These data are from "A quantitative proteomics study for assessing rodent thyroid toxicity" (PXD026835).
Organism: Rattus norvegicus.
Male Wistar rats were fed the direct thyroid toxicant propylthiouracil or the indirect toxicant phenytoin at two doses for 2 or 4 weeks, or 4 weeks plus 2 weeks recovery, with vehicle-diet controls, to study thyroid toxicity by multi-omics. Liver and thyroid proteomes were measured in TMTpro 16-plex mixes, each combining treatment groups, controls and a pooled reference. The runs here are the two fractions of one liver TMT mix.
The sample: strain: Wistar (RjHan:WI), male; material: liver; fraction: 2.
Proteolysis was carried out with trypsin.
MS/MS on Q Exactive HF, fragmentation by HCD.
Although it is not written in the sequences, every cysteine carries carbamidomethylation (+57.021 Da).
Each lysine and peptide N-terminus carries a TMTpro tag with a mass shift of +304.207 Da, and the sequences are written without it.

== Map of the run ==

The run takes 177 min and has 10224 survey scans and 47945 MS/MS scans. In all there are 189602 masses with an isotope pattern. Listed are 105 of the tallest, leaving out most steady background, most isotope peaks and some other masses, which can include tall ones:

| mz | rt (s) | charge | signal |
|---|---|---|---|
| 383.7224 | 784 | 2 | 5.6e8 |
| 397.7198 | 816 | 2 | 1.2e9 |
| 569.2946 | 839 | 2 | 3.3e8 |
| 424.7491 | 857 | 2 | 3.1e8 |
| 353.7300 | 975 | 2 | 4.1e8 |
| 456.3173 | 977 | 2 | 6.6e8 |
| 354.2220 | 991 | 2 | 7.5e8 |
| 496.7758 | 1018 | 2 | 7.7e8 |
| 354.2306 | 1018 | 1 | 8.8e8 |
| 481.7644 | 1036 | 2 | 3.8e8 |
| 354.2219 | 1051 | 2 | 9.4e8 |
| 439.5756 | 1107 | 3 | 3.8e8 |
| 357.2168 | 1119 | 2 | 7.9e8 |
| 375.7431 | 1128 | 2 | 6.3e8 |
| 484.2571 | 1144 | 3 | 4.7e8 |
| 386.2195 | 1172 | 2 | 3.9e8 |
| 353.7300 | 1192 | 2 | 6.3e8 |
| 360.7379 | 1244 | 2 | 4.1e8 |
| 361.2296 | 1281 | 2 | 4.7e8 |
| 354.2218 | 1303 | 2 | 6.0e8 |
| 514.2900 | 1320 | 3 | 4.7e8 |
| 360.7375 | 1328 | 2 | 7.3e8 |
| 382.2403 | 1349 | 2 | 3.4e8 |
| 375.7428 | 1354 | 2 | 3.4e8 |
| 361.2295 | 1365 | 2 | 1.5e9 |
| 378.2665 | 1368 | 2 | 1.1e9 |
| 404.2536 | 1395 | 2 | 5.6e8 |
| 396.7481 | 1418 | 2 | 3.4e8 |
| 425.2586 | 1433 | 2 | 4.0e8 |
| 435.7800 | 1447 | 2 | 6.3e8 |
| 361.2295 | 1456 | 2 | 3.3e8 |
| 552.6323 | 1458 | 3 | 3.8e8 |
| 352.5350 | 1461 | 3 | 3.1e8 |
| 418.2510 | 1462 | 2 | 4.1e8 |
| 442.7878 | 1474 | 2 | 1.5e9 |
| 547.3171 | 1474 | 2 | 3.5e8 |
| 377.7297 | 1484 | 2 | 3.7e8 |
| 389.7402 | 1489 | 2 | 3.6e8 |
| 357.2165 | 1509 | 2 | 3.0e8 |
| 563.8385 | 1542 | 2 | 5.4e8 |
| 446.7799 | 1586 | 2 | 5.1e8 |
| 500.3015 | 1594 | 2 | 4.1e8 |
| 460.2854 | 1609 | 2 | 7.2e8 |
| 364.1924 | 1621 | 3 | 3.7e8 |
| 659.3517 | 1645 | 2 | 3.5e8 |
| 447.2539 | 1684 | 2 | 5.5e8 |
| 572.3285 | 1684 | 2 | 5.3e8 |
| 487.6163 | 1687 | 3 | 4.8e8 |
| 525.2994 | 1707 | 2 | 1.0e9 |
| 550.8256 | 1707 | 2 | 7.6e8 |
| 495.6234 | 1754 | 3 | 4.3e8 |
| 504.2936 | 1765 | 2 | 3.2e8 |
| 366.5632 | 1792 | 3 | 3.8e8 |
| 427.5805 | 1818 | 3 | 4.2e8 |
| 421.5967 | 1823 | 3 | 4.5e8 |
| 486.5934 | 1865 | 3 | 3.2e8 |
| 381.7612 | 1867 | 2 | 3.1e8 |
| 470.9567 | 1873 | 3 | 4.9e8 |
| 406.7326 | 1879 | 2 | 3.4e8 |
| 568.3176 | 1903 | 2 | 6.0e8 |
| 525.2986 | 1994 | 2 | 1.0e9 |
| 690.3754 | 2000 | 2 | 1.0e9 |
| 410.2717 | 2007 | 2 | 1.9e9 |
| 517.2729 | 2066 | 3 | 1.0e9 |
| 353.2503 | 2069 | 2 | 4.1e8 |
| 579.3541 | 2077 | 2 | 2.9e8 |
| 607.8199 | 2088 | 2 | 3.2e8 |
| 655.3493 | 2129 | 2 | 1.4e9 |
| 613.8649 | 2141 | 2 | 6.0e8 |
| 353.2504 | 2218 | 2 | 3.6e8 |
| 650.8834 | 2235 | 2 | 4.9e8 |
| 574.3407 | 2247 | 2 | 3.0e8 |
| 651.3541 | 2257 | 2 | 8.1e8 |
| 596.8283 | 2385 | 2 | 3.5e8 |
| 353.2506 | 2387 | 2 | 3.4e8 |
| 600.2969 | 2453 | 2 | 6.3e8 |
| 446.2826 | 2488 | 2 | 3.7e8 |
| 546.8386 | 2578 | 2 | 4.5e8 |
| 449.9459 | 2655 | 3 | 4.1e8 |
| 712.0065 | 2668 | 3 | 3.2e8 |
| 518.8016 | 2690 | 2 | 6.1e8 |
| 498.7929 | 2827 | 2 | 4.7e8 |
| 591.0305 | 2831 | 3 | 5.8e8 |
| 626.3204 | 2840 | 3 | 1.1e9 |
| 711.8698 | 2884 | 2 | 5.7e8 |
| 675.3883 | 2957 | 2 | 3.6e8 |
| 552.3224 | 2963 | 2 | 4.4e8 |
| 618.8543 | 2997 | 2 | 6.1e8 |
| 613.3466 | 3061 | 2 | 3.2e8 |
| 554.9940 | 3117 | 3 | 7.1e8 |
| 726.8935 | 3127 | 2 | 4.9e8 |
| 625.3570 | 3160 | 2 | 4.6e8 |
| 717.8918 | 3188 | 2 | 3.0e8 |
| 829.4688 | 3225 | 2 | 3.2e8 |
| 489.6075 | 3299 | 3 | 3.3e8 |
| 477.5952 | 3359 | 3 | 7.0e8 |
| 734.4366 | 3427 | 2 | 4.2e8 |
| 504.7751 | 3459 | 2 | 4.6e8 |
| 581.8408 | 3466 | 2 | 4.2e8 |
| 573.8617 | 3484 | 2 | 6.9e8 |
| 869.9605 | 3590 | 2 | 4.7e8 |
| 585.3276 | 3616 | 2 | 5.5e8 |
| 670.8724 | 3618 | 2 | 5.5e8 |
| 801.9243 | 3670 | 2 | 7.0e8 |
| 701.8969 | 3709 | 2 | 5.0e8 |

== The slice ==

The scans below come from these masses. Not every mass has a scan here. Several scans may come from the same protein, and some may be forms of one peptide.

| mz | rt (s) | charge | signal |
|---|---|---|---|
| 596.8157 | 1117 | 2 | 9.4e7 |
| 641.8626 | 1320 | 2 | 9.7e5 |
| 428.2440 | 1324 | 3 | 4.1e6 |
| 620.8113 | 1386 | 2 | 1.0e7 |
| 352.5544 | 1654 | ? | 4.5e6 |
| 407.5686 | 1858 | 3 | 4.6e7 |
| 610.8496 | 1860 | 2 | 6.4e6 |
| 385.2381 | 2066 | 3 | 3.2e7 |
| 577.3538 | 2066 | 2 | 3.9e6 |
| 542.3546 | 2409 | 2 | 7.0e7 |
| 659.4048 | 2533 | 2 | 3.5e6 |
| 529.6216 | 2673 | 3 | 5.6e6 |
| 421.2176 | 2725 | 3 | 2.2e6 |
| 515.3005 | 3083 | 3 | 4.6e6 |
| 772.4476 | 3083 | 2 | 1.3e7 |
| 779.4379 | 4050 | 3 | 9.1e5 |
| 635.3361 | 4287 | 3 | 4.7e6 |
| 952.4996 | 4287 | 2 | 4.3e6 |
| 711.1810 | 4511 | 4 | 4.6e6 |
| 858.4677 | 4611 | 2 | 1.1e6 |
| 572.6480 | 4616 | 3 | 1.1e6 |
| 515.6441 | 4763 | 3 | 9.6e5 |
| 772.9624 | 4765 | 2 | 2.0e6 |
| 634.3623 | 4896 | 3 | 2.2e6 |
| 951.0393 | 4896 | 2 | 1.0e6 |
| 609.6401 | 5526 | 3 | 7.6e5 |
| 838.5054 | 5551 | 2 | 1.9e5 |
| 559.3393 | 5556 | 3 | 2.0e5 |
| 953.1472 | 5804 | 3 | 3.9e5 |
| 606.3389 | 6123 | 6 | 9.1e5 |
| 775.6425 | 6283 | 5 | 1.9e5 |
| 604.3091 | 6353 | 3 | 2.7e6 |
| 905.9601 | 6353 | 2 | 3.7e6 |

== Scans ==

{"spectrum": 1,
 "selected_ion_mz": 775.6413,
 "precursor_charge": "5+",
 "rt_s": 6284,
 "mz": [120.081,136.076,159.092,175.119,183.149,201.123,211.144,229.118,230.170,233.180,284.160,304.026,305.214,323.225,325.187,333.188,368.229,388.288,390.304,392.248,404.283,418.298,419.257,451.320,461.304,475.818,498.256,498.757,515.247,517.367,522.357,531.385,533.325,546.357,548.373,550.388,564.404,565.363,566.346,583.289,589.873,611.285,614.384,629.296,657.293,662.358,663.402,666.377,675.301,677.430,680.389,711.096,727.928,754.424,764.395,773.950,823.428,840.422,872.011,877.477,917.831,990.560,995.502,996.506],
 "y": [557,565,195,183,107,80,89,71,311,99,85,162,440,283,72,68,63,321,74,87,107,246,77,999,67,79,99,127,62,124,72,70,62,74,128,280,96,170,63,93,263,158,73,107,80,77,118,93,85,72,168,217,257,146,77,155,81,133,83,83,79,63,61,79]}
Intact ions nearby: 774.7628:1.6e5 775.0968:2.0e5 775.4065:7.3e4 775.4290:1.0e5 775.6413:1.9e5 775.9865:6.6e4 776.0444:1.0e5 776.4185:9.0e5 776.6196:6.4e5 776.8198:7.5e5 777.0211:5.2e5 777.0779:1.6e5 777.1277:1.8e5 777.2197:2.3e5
Assigned peaks: {"F immonium": 120.081, "Y immonium": 136.076, "whole tag": 305.214, "int. PIN": 325.187, "y1": 451.320, "b3^2": 475.818, "y2": 565.363, "b5^2": 589.873, "b6^2": 663.402, "int. PFK": 677.430, "y3": 680.389, "b10^3": 711.096, "b7^2": 727.928, "y4": 840.422}
Match: KVNIDFEPFKPINTSLYLCDNK picked at isotope +2
Assignment confidence: 75%
Competing matches: KVNIDFEPFKPIN(deam)TSLYLCDNK picked at isotope +1 - 10%
A deamidated peptide is hard to tell from a heavier isotope of the unmodified one.

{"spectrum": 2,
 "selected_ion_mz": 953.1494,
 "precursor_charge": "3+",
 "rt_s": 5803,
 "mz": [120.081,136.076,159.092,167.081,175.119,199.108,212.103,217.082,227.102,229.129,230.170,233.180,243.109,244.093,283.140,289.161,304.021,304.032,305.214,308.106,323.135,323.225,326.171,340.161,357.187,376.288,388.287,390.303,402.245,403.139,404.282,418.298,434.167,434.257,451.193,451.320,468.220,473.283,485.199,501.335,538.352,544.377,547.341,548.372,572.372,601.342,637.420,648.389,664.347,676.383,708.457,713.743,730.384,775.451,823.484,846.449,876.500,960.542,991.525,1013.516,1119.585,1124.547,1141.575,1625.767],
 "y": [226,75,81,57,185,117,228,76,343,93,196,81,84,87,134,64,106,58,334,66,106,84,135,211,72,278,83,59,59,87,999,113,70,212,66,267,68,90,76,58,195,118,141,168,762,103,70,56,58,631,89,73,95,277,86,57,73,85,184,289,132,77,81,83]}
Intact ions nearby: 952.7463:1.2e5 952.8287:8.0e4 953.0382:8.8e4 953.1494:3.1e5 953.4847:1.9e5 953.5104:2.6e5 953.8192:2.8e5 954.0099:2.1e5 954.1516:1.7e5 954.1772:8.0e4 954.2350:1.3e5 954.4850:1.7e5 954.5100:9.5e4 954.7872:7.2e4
Assigned peaks: {"W immonium": 159.092, "y1": 175.119, "int. PGQ": 283.140, "y2": 289.161, "whole tag": 305.214, "y3": 402.245, "b1": 434.257, "y4": 473.283, "int. PGQSD": 485.199, "b2": 547.341, "y5": 601.342, "a3": 648.389, "b3": 676.383, "y6": 730.384, "b4": 775.451, "b5": 876.500, "b6": 991.525, "y8": 1013.516, "b7": 1119.585, "y9-NH3": 1124.547, "y9": 1141.575, "y14": 1625.767}
Match: ELEVTDQLPGQSDQPWEQALNR
Assignment confidence: 99%

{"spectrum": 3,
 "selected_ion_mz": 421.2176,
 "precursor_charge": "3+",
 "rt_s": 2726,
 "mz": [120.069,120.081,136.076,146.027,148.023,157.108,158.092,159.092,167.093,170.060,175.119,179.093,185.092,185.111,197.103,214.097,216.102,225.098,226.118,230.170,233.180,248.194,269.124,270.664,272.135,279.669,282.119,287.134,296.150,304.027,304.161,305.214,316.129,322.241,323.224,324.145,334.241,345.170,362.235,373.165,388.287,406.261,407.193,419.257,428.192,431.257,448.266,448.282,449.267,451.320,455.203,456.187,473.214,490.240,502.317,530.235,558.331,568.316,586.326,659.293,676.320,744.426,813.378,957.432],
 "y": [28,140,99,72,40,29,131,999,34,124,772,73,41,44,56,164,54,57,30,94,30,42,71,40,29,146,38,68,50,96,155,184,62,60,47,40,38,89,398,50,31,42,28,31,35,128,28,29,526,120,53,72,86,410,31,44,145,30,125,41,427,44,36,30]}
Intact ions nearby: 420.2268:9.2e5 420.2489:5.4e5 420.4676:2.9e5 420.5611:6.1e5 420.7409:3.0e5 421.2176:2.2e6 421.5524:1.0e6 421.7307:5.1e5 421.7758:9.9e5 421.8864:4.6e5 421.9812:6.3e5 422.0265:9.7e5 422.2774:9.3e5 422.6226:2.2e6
Assigned peaks: {"y1-H2O": 157.108, "y1-NH3": 158.092, "W immonium": 159.092, "y1": 175.119, "int. SH-CO": 197.103, "int. SH": 225.098, "y2-NH3": 287.134, "int. HW-CO": 296.150, "y2": 304.161, "whole tag": 305.214, "int. WE": 316.129, "int. HW": 324.145, "a1": 334.241, "int. WW-CO": 345.170, "b1": 362.235, "int. WW": 373.165, "y5^2": 407.193, "b2-H2O": 431.257, "b2": 449.267, "y3-NH3": 473.214, "y3": 490.240, "a3": 558.331, "b3-H2O": 568.316, "b3": 586.326, "y4-NH3": 659.293, "y4": 676.320, "y5": 813.378}
Match: GSHWWER
Assignment confidence: 99%

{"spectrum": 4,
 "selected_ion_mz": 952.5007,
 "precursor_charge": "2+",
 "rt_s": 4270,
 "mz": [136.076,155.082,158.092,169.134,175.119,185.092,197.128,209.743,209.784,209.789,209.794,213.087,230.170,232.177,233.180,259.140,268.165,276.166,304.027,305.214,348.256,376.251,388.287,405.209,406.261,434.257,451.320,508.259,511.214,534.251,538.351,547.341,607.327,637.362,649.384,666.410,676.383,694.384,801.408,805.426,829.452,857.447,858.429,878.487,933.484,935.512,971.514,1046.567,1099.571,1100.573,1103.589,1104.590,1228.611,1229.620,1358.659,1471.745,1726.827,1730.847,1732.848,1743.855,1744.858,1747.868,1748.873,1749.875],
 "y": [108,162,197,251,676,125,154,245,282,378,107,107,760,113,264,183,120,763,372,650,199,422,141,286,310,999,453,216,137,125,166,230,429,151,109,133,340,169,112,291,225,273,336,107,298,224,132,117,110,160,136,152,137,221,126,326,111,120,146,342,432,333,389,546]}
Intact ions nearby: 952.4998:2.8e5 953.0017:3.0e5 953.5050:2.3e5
Assigned peaks: {"y1-NH3": 158.092, "y1": 175.119, "y2-NH3": 259.140, "int. LGP": 268.165, "y2": 276.166, "whole tag": 305.214, "y3": 405.209, "a1": 406.261, "b1": 434.257, "y4": 534.251, "b2": 547.341, "b3": 676.383, "y7": 801.408, "b4": 805.426, "y8": 858.429, "b5": 933.484, "y9": 971.514, "b6": 1046.567, "y10": 1099.571, "b7": 1103.589, "b7 M+1": 1104.590, "y11": 1228.611}
Match: ELEEQLGPVAEETR
Assignment confidence: 99%

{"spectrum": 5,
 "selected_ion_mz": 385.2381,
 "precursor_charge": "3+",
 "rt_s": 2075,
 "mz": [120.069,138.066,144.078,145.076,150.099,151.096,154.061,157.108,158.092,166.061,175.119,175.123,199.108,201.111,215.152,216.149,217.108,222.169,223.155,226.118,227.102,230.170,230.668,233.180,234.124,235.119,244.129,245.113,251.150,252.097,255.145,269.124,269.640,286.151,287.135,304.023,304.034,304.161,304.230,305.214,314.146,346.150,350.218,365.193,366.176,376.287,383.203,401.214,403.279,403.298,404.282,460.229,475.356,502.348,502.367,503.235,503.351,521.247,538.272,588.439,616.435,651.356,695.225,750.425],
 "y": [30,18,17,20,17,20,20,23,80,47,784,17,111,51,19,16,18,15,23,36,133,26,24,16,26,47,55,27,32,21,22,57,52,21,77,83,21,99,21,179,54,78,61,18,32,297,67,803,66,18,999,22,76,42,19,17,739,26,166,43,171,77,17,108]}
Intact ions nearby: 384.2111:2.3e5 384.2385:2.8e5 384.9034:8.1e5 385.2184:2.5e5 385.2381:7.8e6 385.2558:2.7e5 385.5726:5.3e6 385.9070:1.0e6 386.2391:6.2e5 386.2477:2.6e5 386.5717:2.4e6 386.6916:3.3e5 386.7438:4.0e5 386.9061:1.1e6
Assigned peaks: {"y1-H2O": 157.108, "y1-NH3": 158.092, "y1": 175.119, "int. PE-CO": 199.108, "y3^2": 201.111, "int. LH-CO": 223.155, "int. PE": 227.102, "int. HP": 235.119, "int. LH": 251.150, "y4^2": 269.640, "y2-H2O": 286.151, "y2-NH3": 287.135, "y2": 304.161, "whole tag": 305.214, "int. VLH": 350.218, "a1": 376.287, "y3-H2O": 383.203, "y3": 401.214, "b1": 404.282, "a2": 475.356, "b2": 503.351, "y4-NH3": 521.247, "y4": 538.272, "a3": 588.439, "b3": 616.435, "y5": 651.356, "y6": 750.425}
Match: VVLHPER
Assignment confidence: 99%

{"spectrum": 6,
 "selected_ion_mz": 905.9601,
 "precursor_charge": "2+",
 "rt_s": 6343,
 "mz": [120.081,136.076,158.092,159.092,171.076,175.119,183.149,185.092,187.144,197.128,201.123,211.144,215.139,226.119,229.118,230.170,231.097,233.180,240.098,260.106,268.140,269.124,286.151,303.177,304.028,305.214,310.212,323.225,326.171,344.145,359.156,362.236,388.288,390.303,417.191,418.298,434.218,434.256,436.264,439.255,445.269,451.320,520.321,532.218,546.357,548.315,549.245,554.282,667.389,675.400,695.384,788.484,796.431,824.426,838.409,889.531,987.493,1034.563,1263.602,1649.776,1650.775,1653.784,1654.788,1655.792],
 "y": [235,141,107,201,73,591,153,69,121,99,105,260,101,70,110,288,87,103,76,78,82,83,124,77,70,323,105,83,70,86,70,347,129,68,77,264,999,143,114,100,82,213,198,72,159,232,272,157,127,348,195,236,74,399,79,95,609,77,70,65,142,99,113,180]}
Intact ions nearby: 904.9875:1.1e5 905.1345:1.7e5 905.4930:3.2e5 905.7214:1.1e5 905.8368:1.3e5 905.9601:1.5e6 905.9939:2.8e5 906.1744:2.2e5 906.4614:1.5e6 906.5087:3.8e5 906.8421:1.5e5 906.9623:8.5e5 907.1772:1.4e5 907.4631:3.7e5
Assigned peaks: {"F immonium": 120.081, "y1-NH3": 158.092, "W immonium": 159.092, "y1": 175.119, "int. PL-CO": 183.149, "int. VE-CO": 201.123, "int. PL": 211.144, "int. VE": 229.118, "int. MQ": 260.106, "y2-NH3": 286.151, "y2": 303.177, "whole tag": 305.214, "int. PLV": 310.212, "int. VED": 344.145, "b1": 362.236, "y3-NH3": 417.191, "y3": 434.218, "int. EPLV": 439.255, "a2": 520.321, "y4-NH3": 532.218, "b2": 548.315, "y4": 549.245, "int. PLVED": 554.282, "a3": 667.389, "b3": 695.384, "a4": 796.431, "b4": 824.426, "y8": 987.493, "b6": 1034.563, "y10": 1263.602}
Match: GWFEPLVEDMQR
Assignment confidence: 99%

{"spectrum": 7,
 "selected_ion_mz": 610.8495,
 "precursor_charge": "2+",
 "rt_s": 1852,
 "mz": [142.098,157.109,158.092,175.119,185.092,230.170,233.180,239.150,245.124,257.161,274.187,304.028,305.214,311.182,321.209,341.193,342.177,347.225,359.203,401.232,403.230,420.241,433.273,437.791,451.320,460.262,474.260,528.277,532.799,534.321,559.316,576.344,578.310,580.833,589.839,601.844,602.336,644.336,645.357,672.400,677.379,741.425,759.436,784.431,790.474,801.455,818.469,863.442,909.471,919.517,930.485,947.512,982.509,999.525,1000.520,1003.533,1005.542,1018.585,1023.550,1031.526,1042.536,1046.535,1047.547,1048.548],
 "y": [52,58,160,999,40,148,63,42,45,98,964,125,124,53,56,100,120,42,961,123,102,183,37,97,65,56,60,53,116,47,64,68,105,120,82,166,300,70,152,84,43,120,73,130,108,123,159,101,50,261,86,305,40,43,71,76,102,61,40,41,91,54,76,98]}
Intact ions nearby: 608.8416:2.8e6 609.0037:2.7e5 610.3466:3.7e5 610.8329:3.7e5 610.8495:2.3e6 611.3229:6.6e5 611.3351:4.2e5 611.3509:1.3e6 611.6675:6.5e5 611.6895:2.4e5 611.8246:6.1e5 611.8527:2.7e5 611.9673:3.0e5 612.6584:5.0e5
Assigned peaks: {"y1-H2O": 157.109, "y1-NH3": 158.092, "y1": 175.119, "y2-NH3": 257.161, "y2": 274.187, "whole tag": 305.214, "y6^2": 401.232, "y3": 403.230, "b1": 420.241, "b5^2": 474.260, "int. RLEE": 528.277, "b2-NH3": 559.316, "b2": 576.344, "precursor-H2O^2": 601.844, "precursor-NH3^2": 602.336, "y5": 645.357, "b3-NH3": 672.400, "y6-NH3": 784.431, "a4": 790.474, "y6": 801.455, "b4": 818.469, "a5": 919.517, "b5-NH3": 930.485, "b5": 947.512}
Match: DRLEEVR
Assignment confidence: 99%

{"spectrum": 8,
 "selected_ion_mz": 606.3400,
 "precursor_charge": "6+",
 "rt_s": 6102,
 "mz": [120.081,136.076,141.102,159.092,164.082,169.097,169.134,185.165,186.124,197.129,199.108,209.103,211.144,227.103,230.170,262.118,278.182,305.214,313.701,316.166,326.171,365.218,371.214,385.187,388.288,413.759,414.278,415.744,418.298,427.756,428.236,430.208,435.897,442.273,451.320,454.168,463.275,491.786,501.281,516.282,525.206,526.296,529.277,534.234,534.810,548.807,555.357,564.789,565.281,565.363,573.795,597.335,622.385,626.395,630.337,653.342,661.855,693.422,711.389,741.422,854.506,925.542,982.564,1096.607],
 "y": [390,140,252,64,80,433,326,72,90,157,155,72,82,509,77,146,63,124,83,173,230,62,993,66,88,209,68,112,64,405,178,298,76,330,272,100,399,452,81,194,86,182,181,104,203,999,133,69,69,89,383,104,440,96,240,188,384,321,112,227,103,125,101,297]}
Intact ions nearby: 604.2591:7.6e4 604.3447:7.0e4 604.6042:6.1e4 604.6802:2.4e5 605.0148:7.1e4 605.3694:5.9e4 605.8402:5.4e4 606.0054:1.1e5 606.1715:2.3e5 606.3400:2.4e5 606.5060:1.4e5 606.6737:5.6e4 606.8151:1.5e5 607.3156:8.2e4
Assigned peaks: {"F immonium": 120.081, "b2^2": 278.182, "whole tag": 305.214, "b3^2": 313.701, "int. PAF": 316.166, "int. PVPA": 365.218, "a1": 414.278, "y5^2": 415.744, "int. PAFN": 430.208, "b1": 442.273, "y1": 451.320, "y8^2": 516.282, "int. PAFNV": 529.277, "b2": 555.357, "y9-NH3^2": 564.789, "y2": 565.363, "y3": 622.385, "b3": 626.395, "y4": 693.422, "y19-NH3^2": 1096.607}
Match: HIAQLAGNSDLILPVPAFNVINGGSHAGNK
Assignment confidence: 90%

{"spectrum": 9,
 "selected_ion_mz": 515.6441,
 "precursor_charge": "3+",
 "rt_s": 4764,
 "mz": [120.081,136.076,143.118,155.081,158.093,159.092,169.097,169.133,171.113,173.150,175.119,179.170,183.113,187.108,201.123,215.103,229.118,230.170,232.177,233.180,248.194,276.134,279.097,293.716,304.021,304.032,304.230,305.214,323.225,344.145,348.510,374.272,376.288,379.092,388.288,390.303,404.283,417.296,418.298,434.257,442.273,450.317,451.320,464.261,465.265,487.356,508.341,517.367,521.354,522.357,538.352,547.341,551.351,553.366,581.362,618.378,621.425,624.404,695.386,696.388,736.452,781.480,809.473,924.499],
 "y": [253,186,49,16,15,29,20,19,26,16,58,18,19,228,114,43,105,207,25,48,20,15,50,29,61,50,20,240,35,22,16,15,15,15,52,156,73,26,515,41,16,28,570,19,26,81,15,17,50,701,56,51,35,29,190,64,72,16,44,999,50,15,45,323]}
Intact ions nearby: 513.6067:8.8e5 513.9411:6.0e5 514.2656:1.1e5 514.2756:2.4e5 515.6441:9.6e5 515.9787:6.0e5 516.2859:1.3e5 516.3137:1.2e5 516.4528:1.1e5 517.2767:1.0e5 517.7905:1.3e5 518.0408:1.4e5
Assigned peaks: {"Y immonium": 136.076, "int. VA-CO": 143.118, "int. VA": 171.113, "int. DV-CO": 187.108, "int. DI-CO": 201.123, "int. DV": 215.103, "int. DI": 229.118, "int. YD": 279.097, "whole tag": 305.214, "int. DID": 344.145, "a1": 390.303, "b1": 418.298, "y1": 451.320, "y2": 522.357, "a2": 553.366, "b2": 581.362, "y3": 621.425, "b3": 696.388, "y4": 736.452, "a4": 781.480, "b4": 809.473, "b5": 924.499}
Match: LYDIDVAK
Assignment confidence: 99%

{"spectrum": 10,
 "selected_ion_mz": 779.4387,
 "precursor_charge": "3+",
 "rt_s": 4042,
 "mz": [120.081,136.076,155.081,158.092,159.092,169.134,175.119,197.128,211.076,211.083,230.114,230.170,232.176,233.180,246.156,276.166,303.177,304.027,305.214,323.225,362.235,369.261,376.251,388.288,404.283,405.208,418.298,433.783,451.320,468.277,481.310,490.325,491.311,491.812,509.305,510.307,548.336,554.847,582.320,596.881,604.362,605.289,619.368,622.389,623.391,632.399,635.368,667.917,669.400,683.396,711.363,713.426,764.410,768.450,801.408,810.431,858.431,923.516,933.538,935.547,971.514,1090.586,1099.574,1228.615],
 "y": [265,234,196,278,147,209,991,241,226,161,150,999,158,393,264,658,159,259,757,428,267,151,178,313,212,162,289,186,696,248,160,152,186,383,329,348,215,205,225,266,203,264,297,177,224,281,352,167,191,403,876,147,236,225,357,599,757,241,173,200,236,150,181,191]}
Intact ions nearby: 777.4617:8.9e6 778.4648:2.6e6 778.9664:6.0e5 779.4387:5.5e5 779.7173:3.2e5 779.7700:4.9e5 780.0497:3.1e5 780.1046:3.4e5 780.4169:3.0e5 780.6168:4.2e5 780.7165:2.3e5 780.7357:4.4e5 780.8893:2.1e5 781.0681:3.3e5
Relative to scan 4, the neutral mass is about 432.31 Da heavier. The peaks in common include scan 4's y1, y2, y3, y7, y8, y9, y10 and y11.
Assigned peaks: {"y1-NH3": 158.092, "y1": 175.119, "y2": 276.166, "whole tag": 305.214, "b1^2": 369.261, "y3": 405.208, "b2^2": 433.783, "b3^2": 490.325, "b4^2": 554.847, "y5": 605.289, "b5^2": 619.368, "b6^2": 683.396, "b8^2": 768.450, "y7": 801.408, "y8": 858.431, "y9": 971.514, "y10": 1099.574, "y11": 1228.615}
Match: KELEEQLGPVAEETR
Assignment confidence: 99%

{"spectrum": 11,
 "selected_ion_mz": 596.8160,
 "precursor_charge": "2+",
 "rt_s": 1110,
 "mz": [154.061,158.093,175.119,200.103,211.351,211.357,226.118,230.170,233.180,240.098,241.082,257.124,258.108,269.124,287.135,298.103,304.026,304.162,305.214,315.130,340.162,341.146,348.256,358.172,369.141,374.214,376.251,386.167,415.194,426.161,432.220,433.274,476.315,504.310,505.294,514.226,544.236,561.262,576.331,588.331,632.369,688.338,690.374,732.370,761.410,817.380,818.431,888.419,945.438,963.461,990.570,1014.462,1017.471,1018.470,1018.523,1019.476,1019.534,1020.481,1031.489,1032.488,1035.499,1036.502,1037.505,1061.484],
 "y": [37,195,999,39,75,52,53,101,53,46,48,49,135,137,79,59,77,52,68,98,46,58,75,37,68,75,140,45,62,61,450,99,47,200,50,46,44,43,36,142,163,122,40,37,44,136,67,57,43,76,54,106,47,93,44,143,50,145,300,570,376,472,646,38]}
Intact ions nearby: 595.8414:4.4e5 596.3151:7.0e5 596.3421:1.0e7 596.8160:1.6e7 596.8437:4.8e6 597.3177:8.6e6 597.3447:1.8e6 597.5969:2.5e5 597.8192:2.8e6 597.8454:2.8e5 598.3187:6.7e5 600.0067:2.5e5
Assigned peaks: {"y1-NH3": 158.093, "y1": 175.119, "int. EGA-H2O": 240.098, "int. GAQ": 257.124, "int. EGA": 258.108, "y2-NH3": 287.135, "y2": 304.162, "whole tag": 305.214, "int. QEG": 315.130, "a1": 348.256, "y3-NH3": 358.172, "b1": 376.251, "int. GAQE": 386.167, "y4-NH3": 415.194, "y4": 432.220, "b2": 433.274, "a3": 476.315, "b3": 504.310, "y5-NH3": 544.236, "y5": 561.262, "b4": 632.369, "b5": 761.410, "y8": 817.380, "b6": 818.431}
Match: AGAQEGAER
Assignment confidence: 99%

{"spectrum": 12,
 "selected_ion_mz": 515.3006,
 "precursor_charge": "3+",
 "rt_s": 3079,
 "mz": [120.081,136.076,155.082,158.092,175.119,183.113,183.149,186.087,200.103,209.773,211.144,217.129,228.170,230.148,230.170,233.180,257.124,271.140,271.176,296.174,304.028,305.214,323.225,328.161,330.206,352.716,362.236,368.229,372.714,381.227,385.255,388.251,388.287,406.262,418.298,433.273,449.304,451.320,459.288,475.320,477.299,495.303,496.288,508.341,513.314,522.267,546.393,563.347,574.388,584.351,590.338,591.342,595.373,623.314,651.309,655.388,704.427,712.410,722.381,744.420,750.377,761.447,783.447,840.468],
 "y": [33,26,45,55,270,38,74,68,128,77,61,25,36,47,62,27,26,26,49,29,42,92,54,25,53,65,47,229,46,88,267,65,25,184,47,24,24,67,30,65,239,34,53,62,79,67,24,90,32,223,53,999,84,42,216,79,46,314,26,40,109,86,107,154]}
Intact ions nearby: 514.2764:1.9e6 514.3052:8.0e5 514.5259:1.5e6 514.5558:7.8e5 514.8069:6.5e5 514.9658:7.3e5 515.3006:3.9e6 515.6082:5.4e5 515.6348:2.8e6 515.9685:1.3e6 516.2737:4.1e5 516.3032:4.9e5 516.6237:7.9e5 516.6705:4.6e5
Assigned peaks: {"y1-NH3": 158.092, "y1": 175.119, "int. PL-CO": 183.149, "int. AN": 186.087, "int. AQ": 200.103, "int. PL": 211.144, "int. GAGA": 257.124, "int. AAQ": 271.140, "y2-NH3": 271.176, "whole tag": 305.214, "int. GAAQ": 328.161, "y3-NH3": 368.229, "y3": 385.255, "b1": 406.262, "a2": 449.304, "b2-H2O": 459.288, "b2": 477.299, "y4-H2O": 495.303, "y4-NH3": 496.288, "y4": 513.314, "a3": 563.347, "y5": 584.351, "b3": 591.342, "y6": 655.388, "b4": 704.427, "y7": 712.410, "b5-NH3": 744.420, "b5": 761.447, "y8": 783.447, "y9": 840.468}
Match: TANLGAGAAQPLR
Assignment confidence: 99%

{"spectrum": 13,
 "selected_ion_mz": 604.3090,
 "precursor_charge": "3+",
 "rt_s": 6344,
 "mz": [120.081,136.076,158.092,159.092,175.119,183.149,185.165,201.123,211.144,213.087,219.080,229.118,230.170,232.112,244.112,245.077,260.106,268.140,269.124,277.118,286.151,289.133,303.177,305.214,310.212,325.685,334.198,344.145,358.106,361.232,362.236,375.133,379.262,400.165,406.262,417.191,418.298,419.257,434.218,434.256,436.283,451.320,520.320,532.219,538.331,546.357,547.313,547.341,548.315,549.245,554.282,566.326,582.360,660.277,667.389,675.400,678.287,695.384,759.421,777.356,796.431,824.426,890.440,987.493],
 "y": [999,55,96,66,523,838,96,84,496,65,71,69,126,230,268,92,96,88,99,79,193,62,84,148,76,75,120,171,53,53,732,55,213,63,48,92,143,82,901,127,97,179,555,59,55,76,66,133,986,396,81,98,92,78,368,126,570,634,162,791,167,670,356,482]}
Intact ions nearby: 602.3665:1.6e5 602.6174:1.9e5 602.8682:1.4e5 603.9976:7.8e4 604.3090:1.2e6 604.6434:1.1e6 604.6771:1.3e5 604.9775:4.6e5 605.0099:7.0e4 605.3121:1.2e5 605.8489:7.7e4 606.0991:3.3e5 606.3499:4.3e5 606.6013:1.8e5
Same neutral mass as scan 6, at another charge and at about the same time. The peaks in common include scan 6's b2, b3, b4, y1, y2, y3, y4 and y8.
Assigned peaks: {"F immonium": 120.081, "y1-NH3": 158.092, "W immonium": 159.092, "y1": 175.119, "int. PL-CO": 183.149, "int. VE-CO": 201.123, "int. PL": 211.144, "int. VE": 229.118, "int. MQ-CO": 232.112, "int. ED": 245.077, "int. MQ": 260.106, "int. FE": 277.118, "y2-NH3": 286.151, "y2": 303.177, "whole tag": 305.214, "int. PLV": 310.212, "int. VED": 344.145, "b1": 362.236, "int. DMQ": 375.133, "y3-NH3": 417.191, "y3": 434.218, "a2": 520.320, "y4-NH3": 532.219, "b2": 548.315, "y4": 549.245, "int. PLVED": 554.282, "y5-H2O": 660.277, "a3": 667.389, "y5": 678.287, "b3": 695.384, "y6": 777.356, "a4": 796.431, "b4": 824.426, "y7": 890.440, "y8": 987.493}
Match: GWFEPLVEDMQR
Assignment confidence: 99%

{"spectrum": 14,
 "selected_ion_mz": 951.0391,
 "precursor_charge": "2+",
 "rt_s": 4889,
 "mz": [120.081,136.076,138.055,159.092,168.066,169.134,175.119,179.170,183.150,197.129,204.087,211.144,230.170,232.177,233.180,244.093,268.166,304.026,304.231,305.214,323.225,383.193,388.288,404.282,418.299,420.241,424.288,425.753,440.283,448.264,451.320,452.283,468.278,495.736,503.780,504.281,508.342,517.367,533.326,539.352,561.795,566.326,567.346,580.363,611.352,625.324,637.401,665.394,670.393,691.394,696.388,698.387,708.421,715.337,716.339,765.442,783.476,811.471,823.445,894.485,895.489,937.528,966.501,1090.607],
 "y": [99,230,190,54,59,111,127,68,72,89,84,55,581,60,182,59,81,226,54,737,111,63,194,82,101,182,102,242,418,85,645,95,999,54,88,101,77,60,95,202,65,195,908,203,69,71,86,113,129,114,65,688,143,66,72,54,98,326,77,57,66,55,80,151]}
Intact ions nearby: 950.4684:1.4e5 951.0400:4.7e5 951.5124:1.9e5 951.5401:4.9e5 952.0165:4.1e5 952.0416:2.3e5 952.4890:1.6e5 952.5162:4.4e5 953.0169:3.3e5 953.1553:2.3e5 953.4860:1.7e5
Assigned peaks: {"Y immonium": 136.076, "int. PV-CO": 169.134, "int. LP-CO": 183.150, "int. PV": 197.129, "int. LP": 211.144, "int. DQ": 244.093, "int. PVA": 268.166, "whole tag": 305.214, "int. PVAD": 383.193, "a1": 440.283, "y1": 451.320, "b1": 468.278, "a2": 539.352, "b2": 567.346, "y2": 580.363, "a3": 670.393, "y3-NH3": 691.394, "b3": 698.387, "y3": 708.421, "a4": 783.476, "b4": 811.471, "y4": 823.445, "y5": 894.485, "y7": 1090.607}
Match: YVMLPVADQEK
Assignment confidence: 99%
Likely also present: FNVWDTAGQEK, charge 2, m/z 952.02; its peaks: b2 566.326, b3 665.394, y4 765.442, y6 937.528, b5 966.501

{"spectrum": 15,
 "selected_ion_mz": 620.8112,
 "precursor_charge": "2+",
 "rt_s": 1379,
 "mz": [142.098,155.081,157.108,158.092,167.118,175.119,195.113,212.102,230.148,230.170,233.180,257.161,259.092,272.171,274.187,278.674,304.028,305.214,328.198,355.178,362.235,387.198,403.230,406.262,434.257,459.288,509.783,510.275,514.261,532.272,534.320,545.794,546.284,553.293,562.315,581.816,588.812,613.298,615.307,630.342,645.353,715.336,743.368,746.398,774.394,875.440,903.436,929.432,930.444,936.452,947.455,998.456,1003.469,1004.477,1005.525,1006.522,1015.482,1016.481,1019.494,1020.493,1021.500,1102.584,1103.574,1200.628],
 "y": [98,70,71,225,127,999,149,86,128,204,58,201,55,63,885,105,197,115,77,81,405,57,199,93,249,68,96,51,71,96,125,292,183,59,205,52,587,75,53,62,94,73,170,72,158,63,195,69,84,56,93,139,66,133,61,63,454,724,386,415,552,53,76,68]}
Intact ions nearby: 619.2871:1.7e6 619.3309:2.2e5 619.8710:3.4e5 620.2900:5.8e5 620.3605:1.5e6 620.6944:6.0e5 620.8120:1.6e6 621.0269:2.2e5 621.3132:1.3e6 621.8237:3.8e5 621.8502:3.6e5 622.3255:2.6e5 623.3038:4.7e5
Assigned peaks: {"y1-H2O": 157.108, "y1-NH3": 158.092, "y1": 175.119, "y2-NH3": 257.161, "y2": 274.187, "whole tag": 305.214, "y3": 403.230, "a1": 406.262, "b1": 434.257, "y4-H2O": 514.261, "y4": 532.272, "a2": 534.320, "b2": 562.315, "precursor-CH4SO^2": 588.812, "y5-CH4SO": 615.307, "b3-CH4SO": 645.353, "y6-CH4SO": 743.368, "b4-CH4SO": 774.394, "b5-CH4SO": 903.436}
Match: EQM(ox)EEVR
Assignment confidence: 99%

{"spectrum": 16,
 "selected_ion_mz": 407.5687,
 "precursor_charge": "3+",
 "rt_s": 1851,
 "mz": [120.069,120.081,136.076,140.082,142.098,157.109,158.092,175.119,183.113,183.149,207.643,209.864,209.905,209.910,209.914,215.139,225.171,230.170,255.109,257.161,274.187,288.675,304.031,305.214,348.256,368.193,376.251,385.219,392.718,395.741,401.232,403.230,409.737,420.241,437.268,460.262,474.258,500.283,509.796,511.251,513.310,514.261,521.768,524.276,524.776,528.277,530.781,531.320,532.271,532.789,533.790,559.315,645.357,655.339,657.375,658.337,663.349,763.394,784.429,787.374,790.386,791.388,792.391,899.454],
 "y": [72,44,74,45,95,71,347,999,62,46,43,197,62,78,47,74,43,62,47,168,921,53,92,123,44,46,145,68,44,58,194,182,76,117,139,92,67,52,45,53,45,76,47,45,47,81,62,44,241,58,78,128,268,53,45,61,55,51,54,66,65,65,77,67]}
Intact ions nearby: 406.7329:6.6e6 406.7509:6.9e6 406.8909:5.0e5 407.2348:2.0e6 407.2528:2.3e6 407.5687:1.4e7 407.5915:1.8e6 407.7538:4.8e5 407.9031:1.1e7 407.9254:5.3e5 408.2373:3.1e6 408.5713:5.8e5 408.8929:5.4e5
The same neutral mass as scan 7, at another charge and at about the same time. The peaks in common include that scan's b1, b5^2, y1, y2, y3, y5 and y6^2.
Assigned peaks: {"y1-H2O": 157.109, "y1-NH3": 158.092, "y1": 175.119, "y2-NH3": 257.161, "y2": 274.187, "b2^2": 288.675, "whole tag": 305.214, "y3-H2O": 385.219, "y6-NH3^2": 392.718, "y6^2": 401.232, "y3": 403.230, "b4^2": 409.737, "b1": 420.241, "b5^2": 474.258, "y4-H2O": 514.261, "int. RLEE": 528.277, "y4": 532.271, "b2-NH3": 559.315, "y5": 645.357, "y6-NH3": 784.429}
Match: DRLEEVR
Assignment confidence: 99%

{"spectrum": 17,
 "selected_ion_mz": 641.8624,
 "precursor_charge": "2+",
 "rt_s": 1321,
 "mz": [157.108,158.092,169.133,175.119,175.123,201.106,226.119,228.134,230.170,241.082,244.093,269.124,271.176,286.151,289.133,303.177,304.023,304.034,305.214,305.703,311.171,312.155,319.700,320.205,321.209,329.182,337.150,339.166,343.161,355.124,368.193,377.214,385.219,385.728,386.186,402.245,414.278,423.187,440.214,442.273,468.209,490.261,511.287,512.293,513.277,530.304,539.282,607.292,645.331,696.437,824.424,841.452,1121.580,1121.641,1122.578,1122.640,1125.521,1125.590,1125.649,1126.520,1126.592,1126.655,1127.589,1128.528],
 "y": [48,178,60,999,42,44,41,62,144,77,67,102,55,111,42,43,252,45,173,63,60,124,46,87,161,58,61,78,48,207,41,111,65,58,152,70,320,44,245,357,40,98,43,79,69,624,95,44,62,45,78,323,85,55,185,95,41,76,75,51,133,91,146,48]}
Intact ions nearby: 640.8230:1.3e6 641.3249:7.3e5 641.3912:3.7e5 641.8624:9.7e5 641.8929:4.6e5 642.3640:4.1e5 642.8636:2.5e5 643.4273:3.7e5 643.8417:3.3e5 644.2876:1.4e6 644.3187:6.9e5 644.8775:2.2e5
Assigned peaks: {"y1-H2O": 157.108, "y1-NH3": 158.092, "y1": 175.119, "int. QV": 228.134, "int. DQ": 244.093, "y2-NH3": 286.151, "y2": 303.177, "whole tag": 305.214, "int. PVD": 312.155, "int. VDQ": 343.161, "b4^2": 377.214, "y3-NH3": 385.219, "y3": 402.245, "a1": 414.278, "int. PVDQ": 440.214, "b1": 442.273, "y4-H2O": 512.293, "y4-NH3": 513.277, "y4": 530.304, "int. PVDQV": 539.282, "y5": 645.331, "y7-NH3": 824.424, "y7": 841.452}
Match: HPVDQVQR
Assignment confidence: 99%

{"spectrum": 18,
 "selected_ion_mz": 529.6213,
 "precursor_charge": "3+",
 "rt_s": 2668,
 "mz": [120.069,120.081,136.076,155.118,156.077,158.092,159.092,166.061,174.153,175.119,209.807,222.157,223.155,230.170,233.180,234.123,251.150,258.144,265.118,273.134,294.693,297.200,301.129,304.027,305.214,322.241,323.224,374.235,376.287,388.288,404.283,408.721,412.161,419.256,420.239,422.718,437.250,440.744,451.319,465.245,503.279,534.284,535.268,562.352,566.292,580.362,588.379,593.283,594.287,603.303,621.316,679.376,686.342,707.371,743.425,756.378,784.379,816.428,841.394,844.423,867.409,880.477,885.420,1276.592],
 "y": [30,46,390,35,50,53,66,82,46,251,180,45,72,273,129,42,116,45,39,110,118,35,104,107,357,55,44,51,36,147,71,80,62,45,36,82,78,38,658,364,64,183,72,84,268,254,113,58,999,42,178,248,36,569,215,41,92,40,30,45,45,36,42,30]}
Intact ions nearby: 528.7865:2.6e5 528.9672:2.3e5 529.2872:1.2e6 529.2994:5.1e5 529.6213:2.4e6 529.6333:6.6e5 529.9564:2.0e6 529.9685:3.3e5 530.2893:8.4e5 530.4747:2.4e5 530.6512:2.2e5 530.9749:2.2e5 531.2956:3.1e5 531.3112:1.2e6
Assigned peaks: {"Y immonium": 136.076, "int. LH-CO": 223.155, "int. LH": 251.150, "int. HY-CO": 273.134, "int. HY": 301.129, "whole tag": 305.214, "b4^2": 422.718, "a1": 437.250, "y4^2": 440.744, "y1": 451.319, "b1": 465.245, "y2-H2O": 562.352, "a2": 566.292, "y2": 580.362, "b2": 594.287, "a3": 679.376, "b3": 707.371, "y3": 743.425, "b4": 844.423, "y4": 880.477}
Match: CELHYEK
Assignment confidence: 99%

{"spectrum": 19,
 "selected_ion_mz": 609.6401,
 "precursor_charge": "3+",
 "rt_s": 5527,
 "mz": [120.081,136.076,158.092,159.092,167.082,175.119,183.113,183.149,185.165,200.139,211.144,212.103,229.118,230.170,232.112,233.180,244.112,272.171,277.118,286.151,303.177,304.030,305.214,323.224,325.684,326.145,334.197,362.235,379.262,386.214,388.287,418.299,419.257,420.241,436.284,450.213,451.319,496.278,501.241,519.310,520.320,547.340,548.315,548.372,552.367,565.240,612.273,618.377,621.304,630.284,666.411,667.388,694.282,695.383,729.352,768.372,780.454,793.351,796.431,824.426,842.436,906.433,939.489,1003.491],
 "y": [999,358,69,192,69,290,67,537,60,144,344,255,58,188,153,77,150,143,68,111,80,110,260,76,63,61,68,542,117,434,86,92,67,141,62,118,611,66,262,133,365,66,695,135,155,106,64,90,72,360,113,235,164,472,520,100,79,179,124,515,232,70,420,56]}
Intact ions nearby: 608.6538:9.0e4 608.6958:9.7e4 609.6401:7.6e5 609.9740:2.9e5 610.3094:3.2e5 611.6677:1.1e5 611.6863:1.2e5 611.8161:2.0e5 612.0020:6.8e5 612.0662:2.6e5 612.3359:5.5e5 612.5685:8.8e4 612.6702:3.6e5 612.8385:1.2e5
Against scan 6, this peptide measures about 15.99 Da heavier. The peaks in common include that scan's b1, b2, b3, b4, y1 and y2. Moved by the same mass: scan 6's y3 to 450.213, y4 to 565.240, y8 to 1003.491.
Assigned peaks: {"F immonium": 120.081, "y1-NH3": 158.092, "W immonium": 159.092, "y1": 175.119, "y2-NH3": 286.151, "y2": 303.177, "whole tag": 305.214, "b1": 362.235, "y3-CH4SO": 386.214, "y3": 450.213, "y4-CH4SO": 501.241, "a2": 520.320, "b2": 548.315, "y4": 565.240, "y5-CH4SO": 630.284, "a3": 667.388, "y5": 694.282, "b3": 695.383, "y6-CH4SO": 729.352, "y6": 793.351, "a4": 796.431, "b4": 824.426, "y7-CH4SO": 842.436, "y7": 906.433, "y8-CH4SO": 939.489, "y8": 1003.491}
Match: GWFEPLVEDM(ox)QR
Assignment confidence: 99%

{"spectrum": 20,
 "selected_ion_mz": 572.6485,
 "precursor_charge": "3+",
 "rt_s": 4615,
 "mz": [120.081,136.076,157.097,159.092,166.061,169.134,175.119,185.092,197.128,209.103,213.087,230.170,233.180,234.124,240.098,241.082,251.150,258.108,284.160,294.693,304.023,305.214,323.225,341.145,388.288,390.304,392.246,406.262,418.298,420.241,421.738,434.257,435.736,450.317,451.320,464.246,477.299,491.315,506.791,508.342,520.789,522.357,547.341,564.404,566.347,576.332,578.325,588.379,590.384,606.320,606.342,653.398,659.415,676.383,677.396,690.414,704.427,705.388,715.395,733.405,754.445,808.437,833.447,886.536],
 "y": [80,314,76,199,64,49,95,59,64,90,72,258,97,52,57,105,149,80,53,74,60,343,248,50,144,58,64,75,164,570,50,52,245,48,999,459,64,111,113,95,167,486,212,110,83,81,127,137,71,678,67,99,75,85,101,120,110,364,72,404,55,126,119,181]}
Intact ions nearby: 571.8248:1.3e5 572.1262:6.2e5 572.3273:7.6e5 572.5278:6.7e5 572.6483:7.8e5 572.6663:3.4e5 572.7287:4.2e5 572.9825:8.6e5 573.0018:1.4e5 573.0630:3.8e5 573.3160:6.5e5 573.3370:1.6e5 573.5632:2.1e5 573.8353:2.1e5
Assigned peaks: {"W immonium": 159.092, "whole tag": 305.214, "a1": 392.246, "b1": 420.241, "y1": 451.320, "y2": 522.357, "a2": 578.325, "b2": 606.320, "y3": 653.398, "a3": 677.396, "b3": 705.388, "y4": 754.445, "b4": 833.447}
Match: DWVQETMAK
Assignment confidence: 99%
Likely also present: LEEGPPVTTVLTR, charge 3, m/z 572.67; its peaks: y1 175.119, b2 547.341, b3 676.383, y6 690.414, b4 733.405, y8 886.536

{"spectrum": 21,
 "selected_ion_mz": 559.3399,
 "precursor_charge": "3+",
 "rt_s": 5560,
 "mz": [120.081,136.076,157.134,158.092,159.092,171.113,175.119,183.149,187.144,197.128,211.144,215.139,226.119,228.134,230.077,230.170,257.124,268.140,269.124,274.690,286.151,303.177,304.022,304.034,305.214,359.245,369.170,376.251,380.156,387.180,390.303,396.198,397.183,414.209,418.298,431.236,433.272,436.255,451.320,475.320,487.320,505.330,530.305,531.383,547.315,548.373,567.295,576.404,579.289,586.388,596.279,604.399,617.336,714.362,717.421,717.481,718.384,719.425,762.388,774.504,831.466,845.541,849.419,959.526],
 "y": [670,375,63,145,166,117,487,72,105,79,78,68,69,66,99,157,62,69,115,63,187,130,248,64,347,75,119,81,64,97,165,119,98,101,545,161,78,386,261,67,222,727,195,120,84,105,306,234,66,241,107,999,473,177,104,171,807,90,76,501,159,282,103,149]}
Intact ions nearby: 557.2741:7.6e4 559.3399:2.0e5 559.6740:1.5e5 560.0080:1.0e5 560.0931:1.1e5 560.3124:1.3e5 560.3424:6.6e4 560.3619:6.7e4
Assigned peaks: {"y1-NH3": 158.092, "int. LG": 171.113, "y1": 175.119, "int. IT-CO": 187.144, "int. IT-H2O": 197.128, "int. IT": 215.139, "int. VQ": 228.134, "int. QQ": 257.124, "y2-NH3": 286.151, "y2": 303.177, "whole tag": 305.214, "a1": 390.303, "y3-NH3": 414.209, "b1": 418.298, "y3": 431.236, "b2-H2O": 487.320, "b2": 505.330, "y4": 530.305, "a3": 576.404, "b3-H2O": 586.388, "b3": 604.399, "y5": 617.336, "b4": 717.481, "y6": 718.384, "b5": 774.504, "y7": 831.466, "b6": 845.541, "y9": 959.526}
Match: LSVLGAITSVQQR
Assignment confidence: 99%

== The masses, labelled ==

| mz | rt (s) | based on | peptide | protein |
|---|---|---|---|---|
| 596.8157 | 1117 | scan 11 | AGAQEGAER | Apoe |
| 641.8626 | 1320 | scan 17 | HPVDQVQR | Hp |
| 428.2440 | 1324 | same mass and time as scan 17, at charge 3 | HPVDQVQR | Hp |
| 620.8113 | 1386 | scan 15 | EQM(ox)EEVR | Apoe |
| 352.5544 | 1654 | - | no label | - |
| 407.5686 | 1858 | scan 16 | DRLEEVR | Apoe |
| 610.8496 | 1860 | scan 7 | DRLEEVR | Apoe |
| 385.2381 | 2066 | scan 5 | VVLHPER | Hp |
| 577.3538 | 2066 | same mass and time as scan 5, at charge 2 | VVLHPER | Hp |
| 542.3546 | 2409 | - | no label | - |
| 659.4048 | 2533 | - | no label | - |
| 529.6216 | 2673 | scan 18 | CELHYEK | Hp |
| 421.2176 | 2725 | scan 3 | GSHWWER | Hacd3 |
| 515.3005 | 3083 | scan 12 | TANLGAGAAQPLR | Apoe |
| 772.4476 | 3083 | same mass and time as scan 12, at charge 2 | TANLGAGAAQPLR | Apoe |
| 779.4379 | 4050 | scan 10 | KELEEQLGPVAEETR | Apoe |
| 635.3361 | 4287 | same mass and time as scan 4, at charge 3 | ELEEQLGPVAEETR | Apoe |
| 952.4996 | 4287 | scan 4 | ELEEQLGPVAEETR | Apoe |
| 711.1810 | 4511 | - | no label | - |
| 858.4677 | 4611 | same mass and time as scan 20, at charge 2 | DWVQETMAK | Hp |
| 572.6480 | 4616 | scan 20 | DWVQETMAK | Hp |
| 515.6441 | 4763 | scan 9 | LYDIDVAK | Rpl23a |
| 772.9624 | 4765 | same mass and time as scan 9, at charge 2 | LYDIDVAK | Rpl23a |
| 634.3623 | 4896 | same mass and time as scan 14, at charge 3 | YVMLPVADQEK | Hp |
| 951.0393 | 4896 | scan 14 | YVMLPVADQEK | Hp |
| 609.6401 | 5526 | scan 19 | GWFEPLVEDM(ox)QR | Apoe |
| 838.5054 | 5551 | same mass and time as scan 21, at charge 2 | LSVLGAITSVQQR | Etf1 |
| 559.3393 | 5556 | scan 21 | LSVLGAITSVQQR | Etf1 |
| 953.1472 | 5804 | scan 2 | ELEVTDQLPGQSDQPWEQALNR | Apoe |
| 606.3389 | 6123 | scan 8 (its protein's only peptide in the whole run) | HIAQLAGNSDLILPVPAFNVINGGSHAGNK | Eno2 (rests on one peptide) |
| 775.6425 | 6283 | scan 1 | KVNIDFEPFKPINTSLYLCDNK picked at isotope +2 (uncertain) | Etf1 |
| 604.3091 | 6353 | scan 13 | GWFEPLVEDMQR | Apoe |
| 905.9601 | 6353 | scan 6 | GWFEPLVEDMQR | Apoe |

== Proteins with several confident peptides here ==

- Scans 1 and 21: 2 peptides of Eukaryotic peptide chain release factor subunit 1 (Etf1, Q5U2Q7). These scans cover residues 69-81 and 109-130 of its 437 residues.
- Scans 2, 4, 6, 7, 10, 11, 12, 13, 15, 16 and 19: 8 peptides of Apolipoprotein E (Apoe, P02650). These scans cover residues 21-42, 86-100, 174-182, 202-214, 237-250 and 273-284 of its 312 residues.
- Scans 5, 14, 17, 18 and 20: 5 peptides of Haptoglobin (Hp, P06866). These scans cover residues 95-102, 177-183, 239-256 and 338-346 of its 347 residues.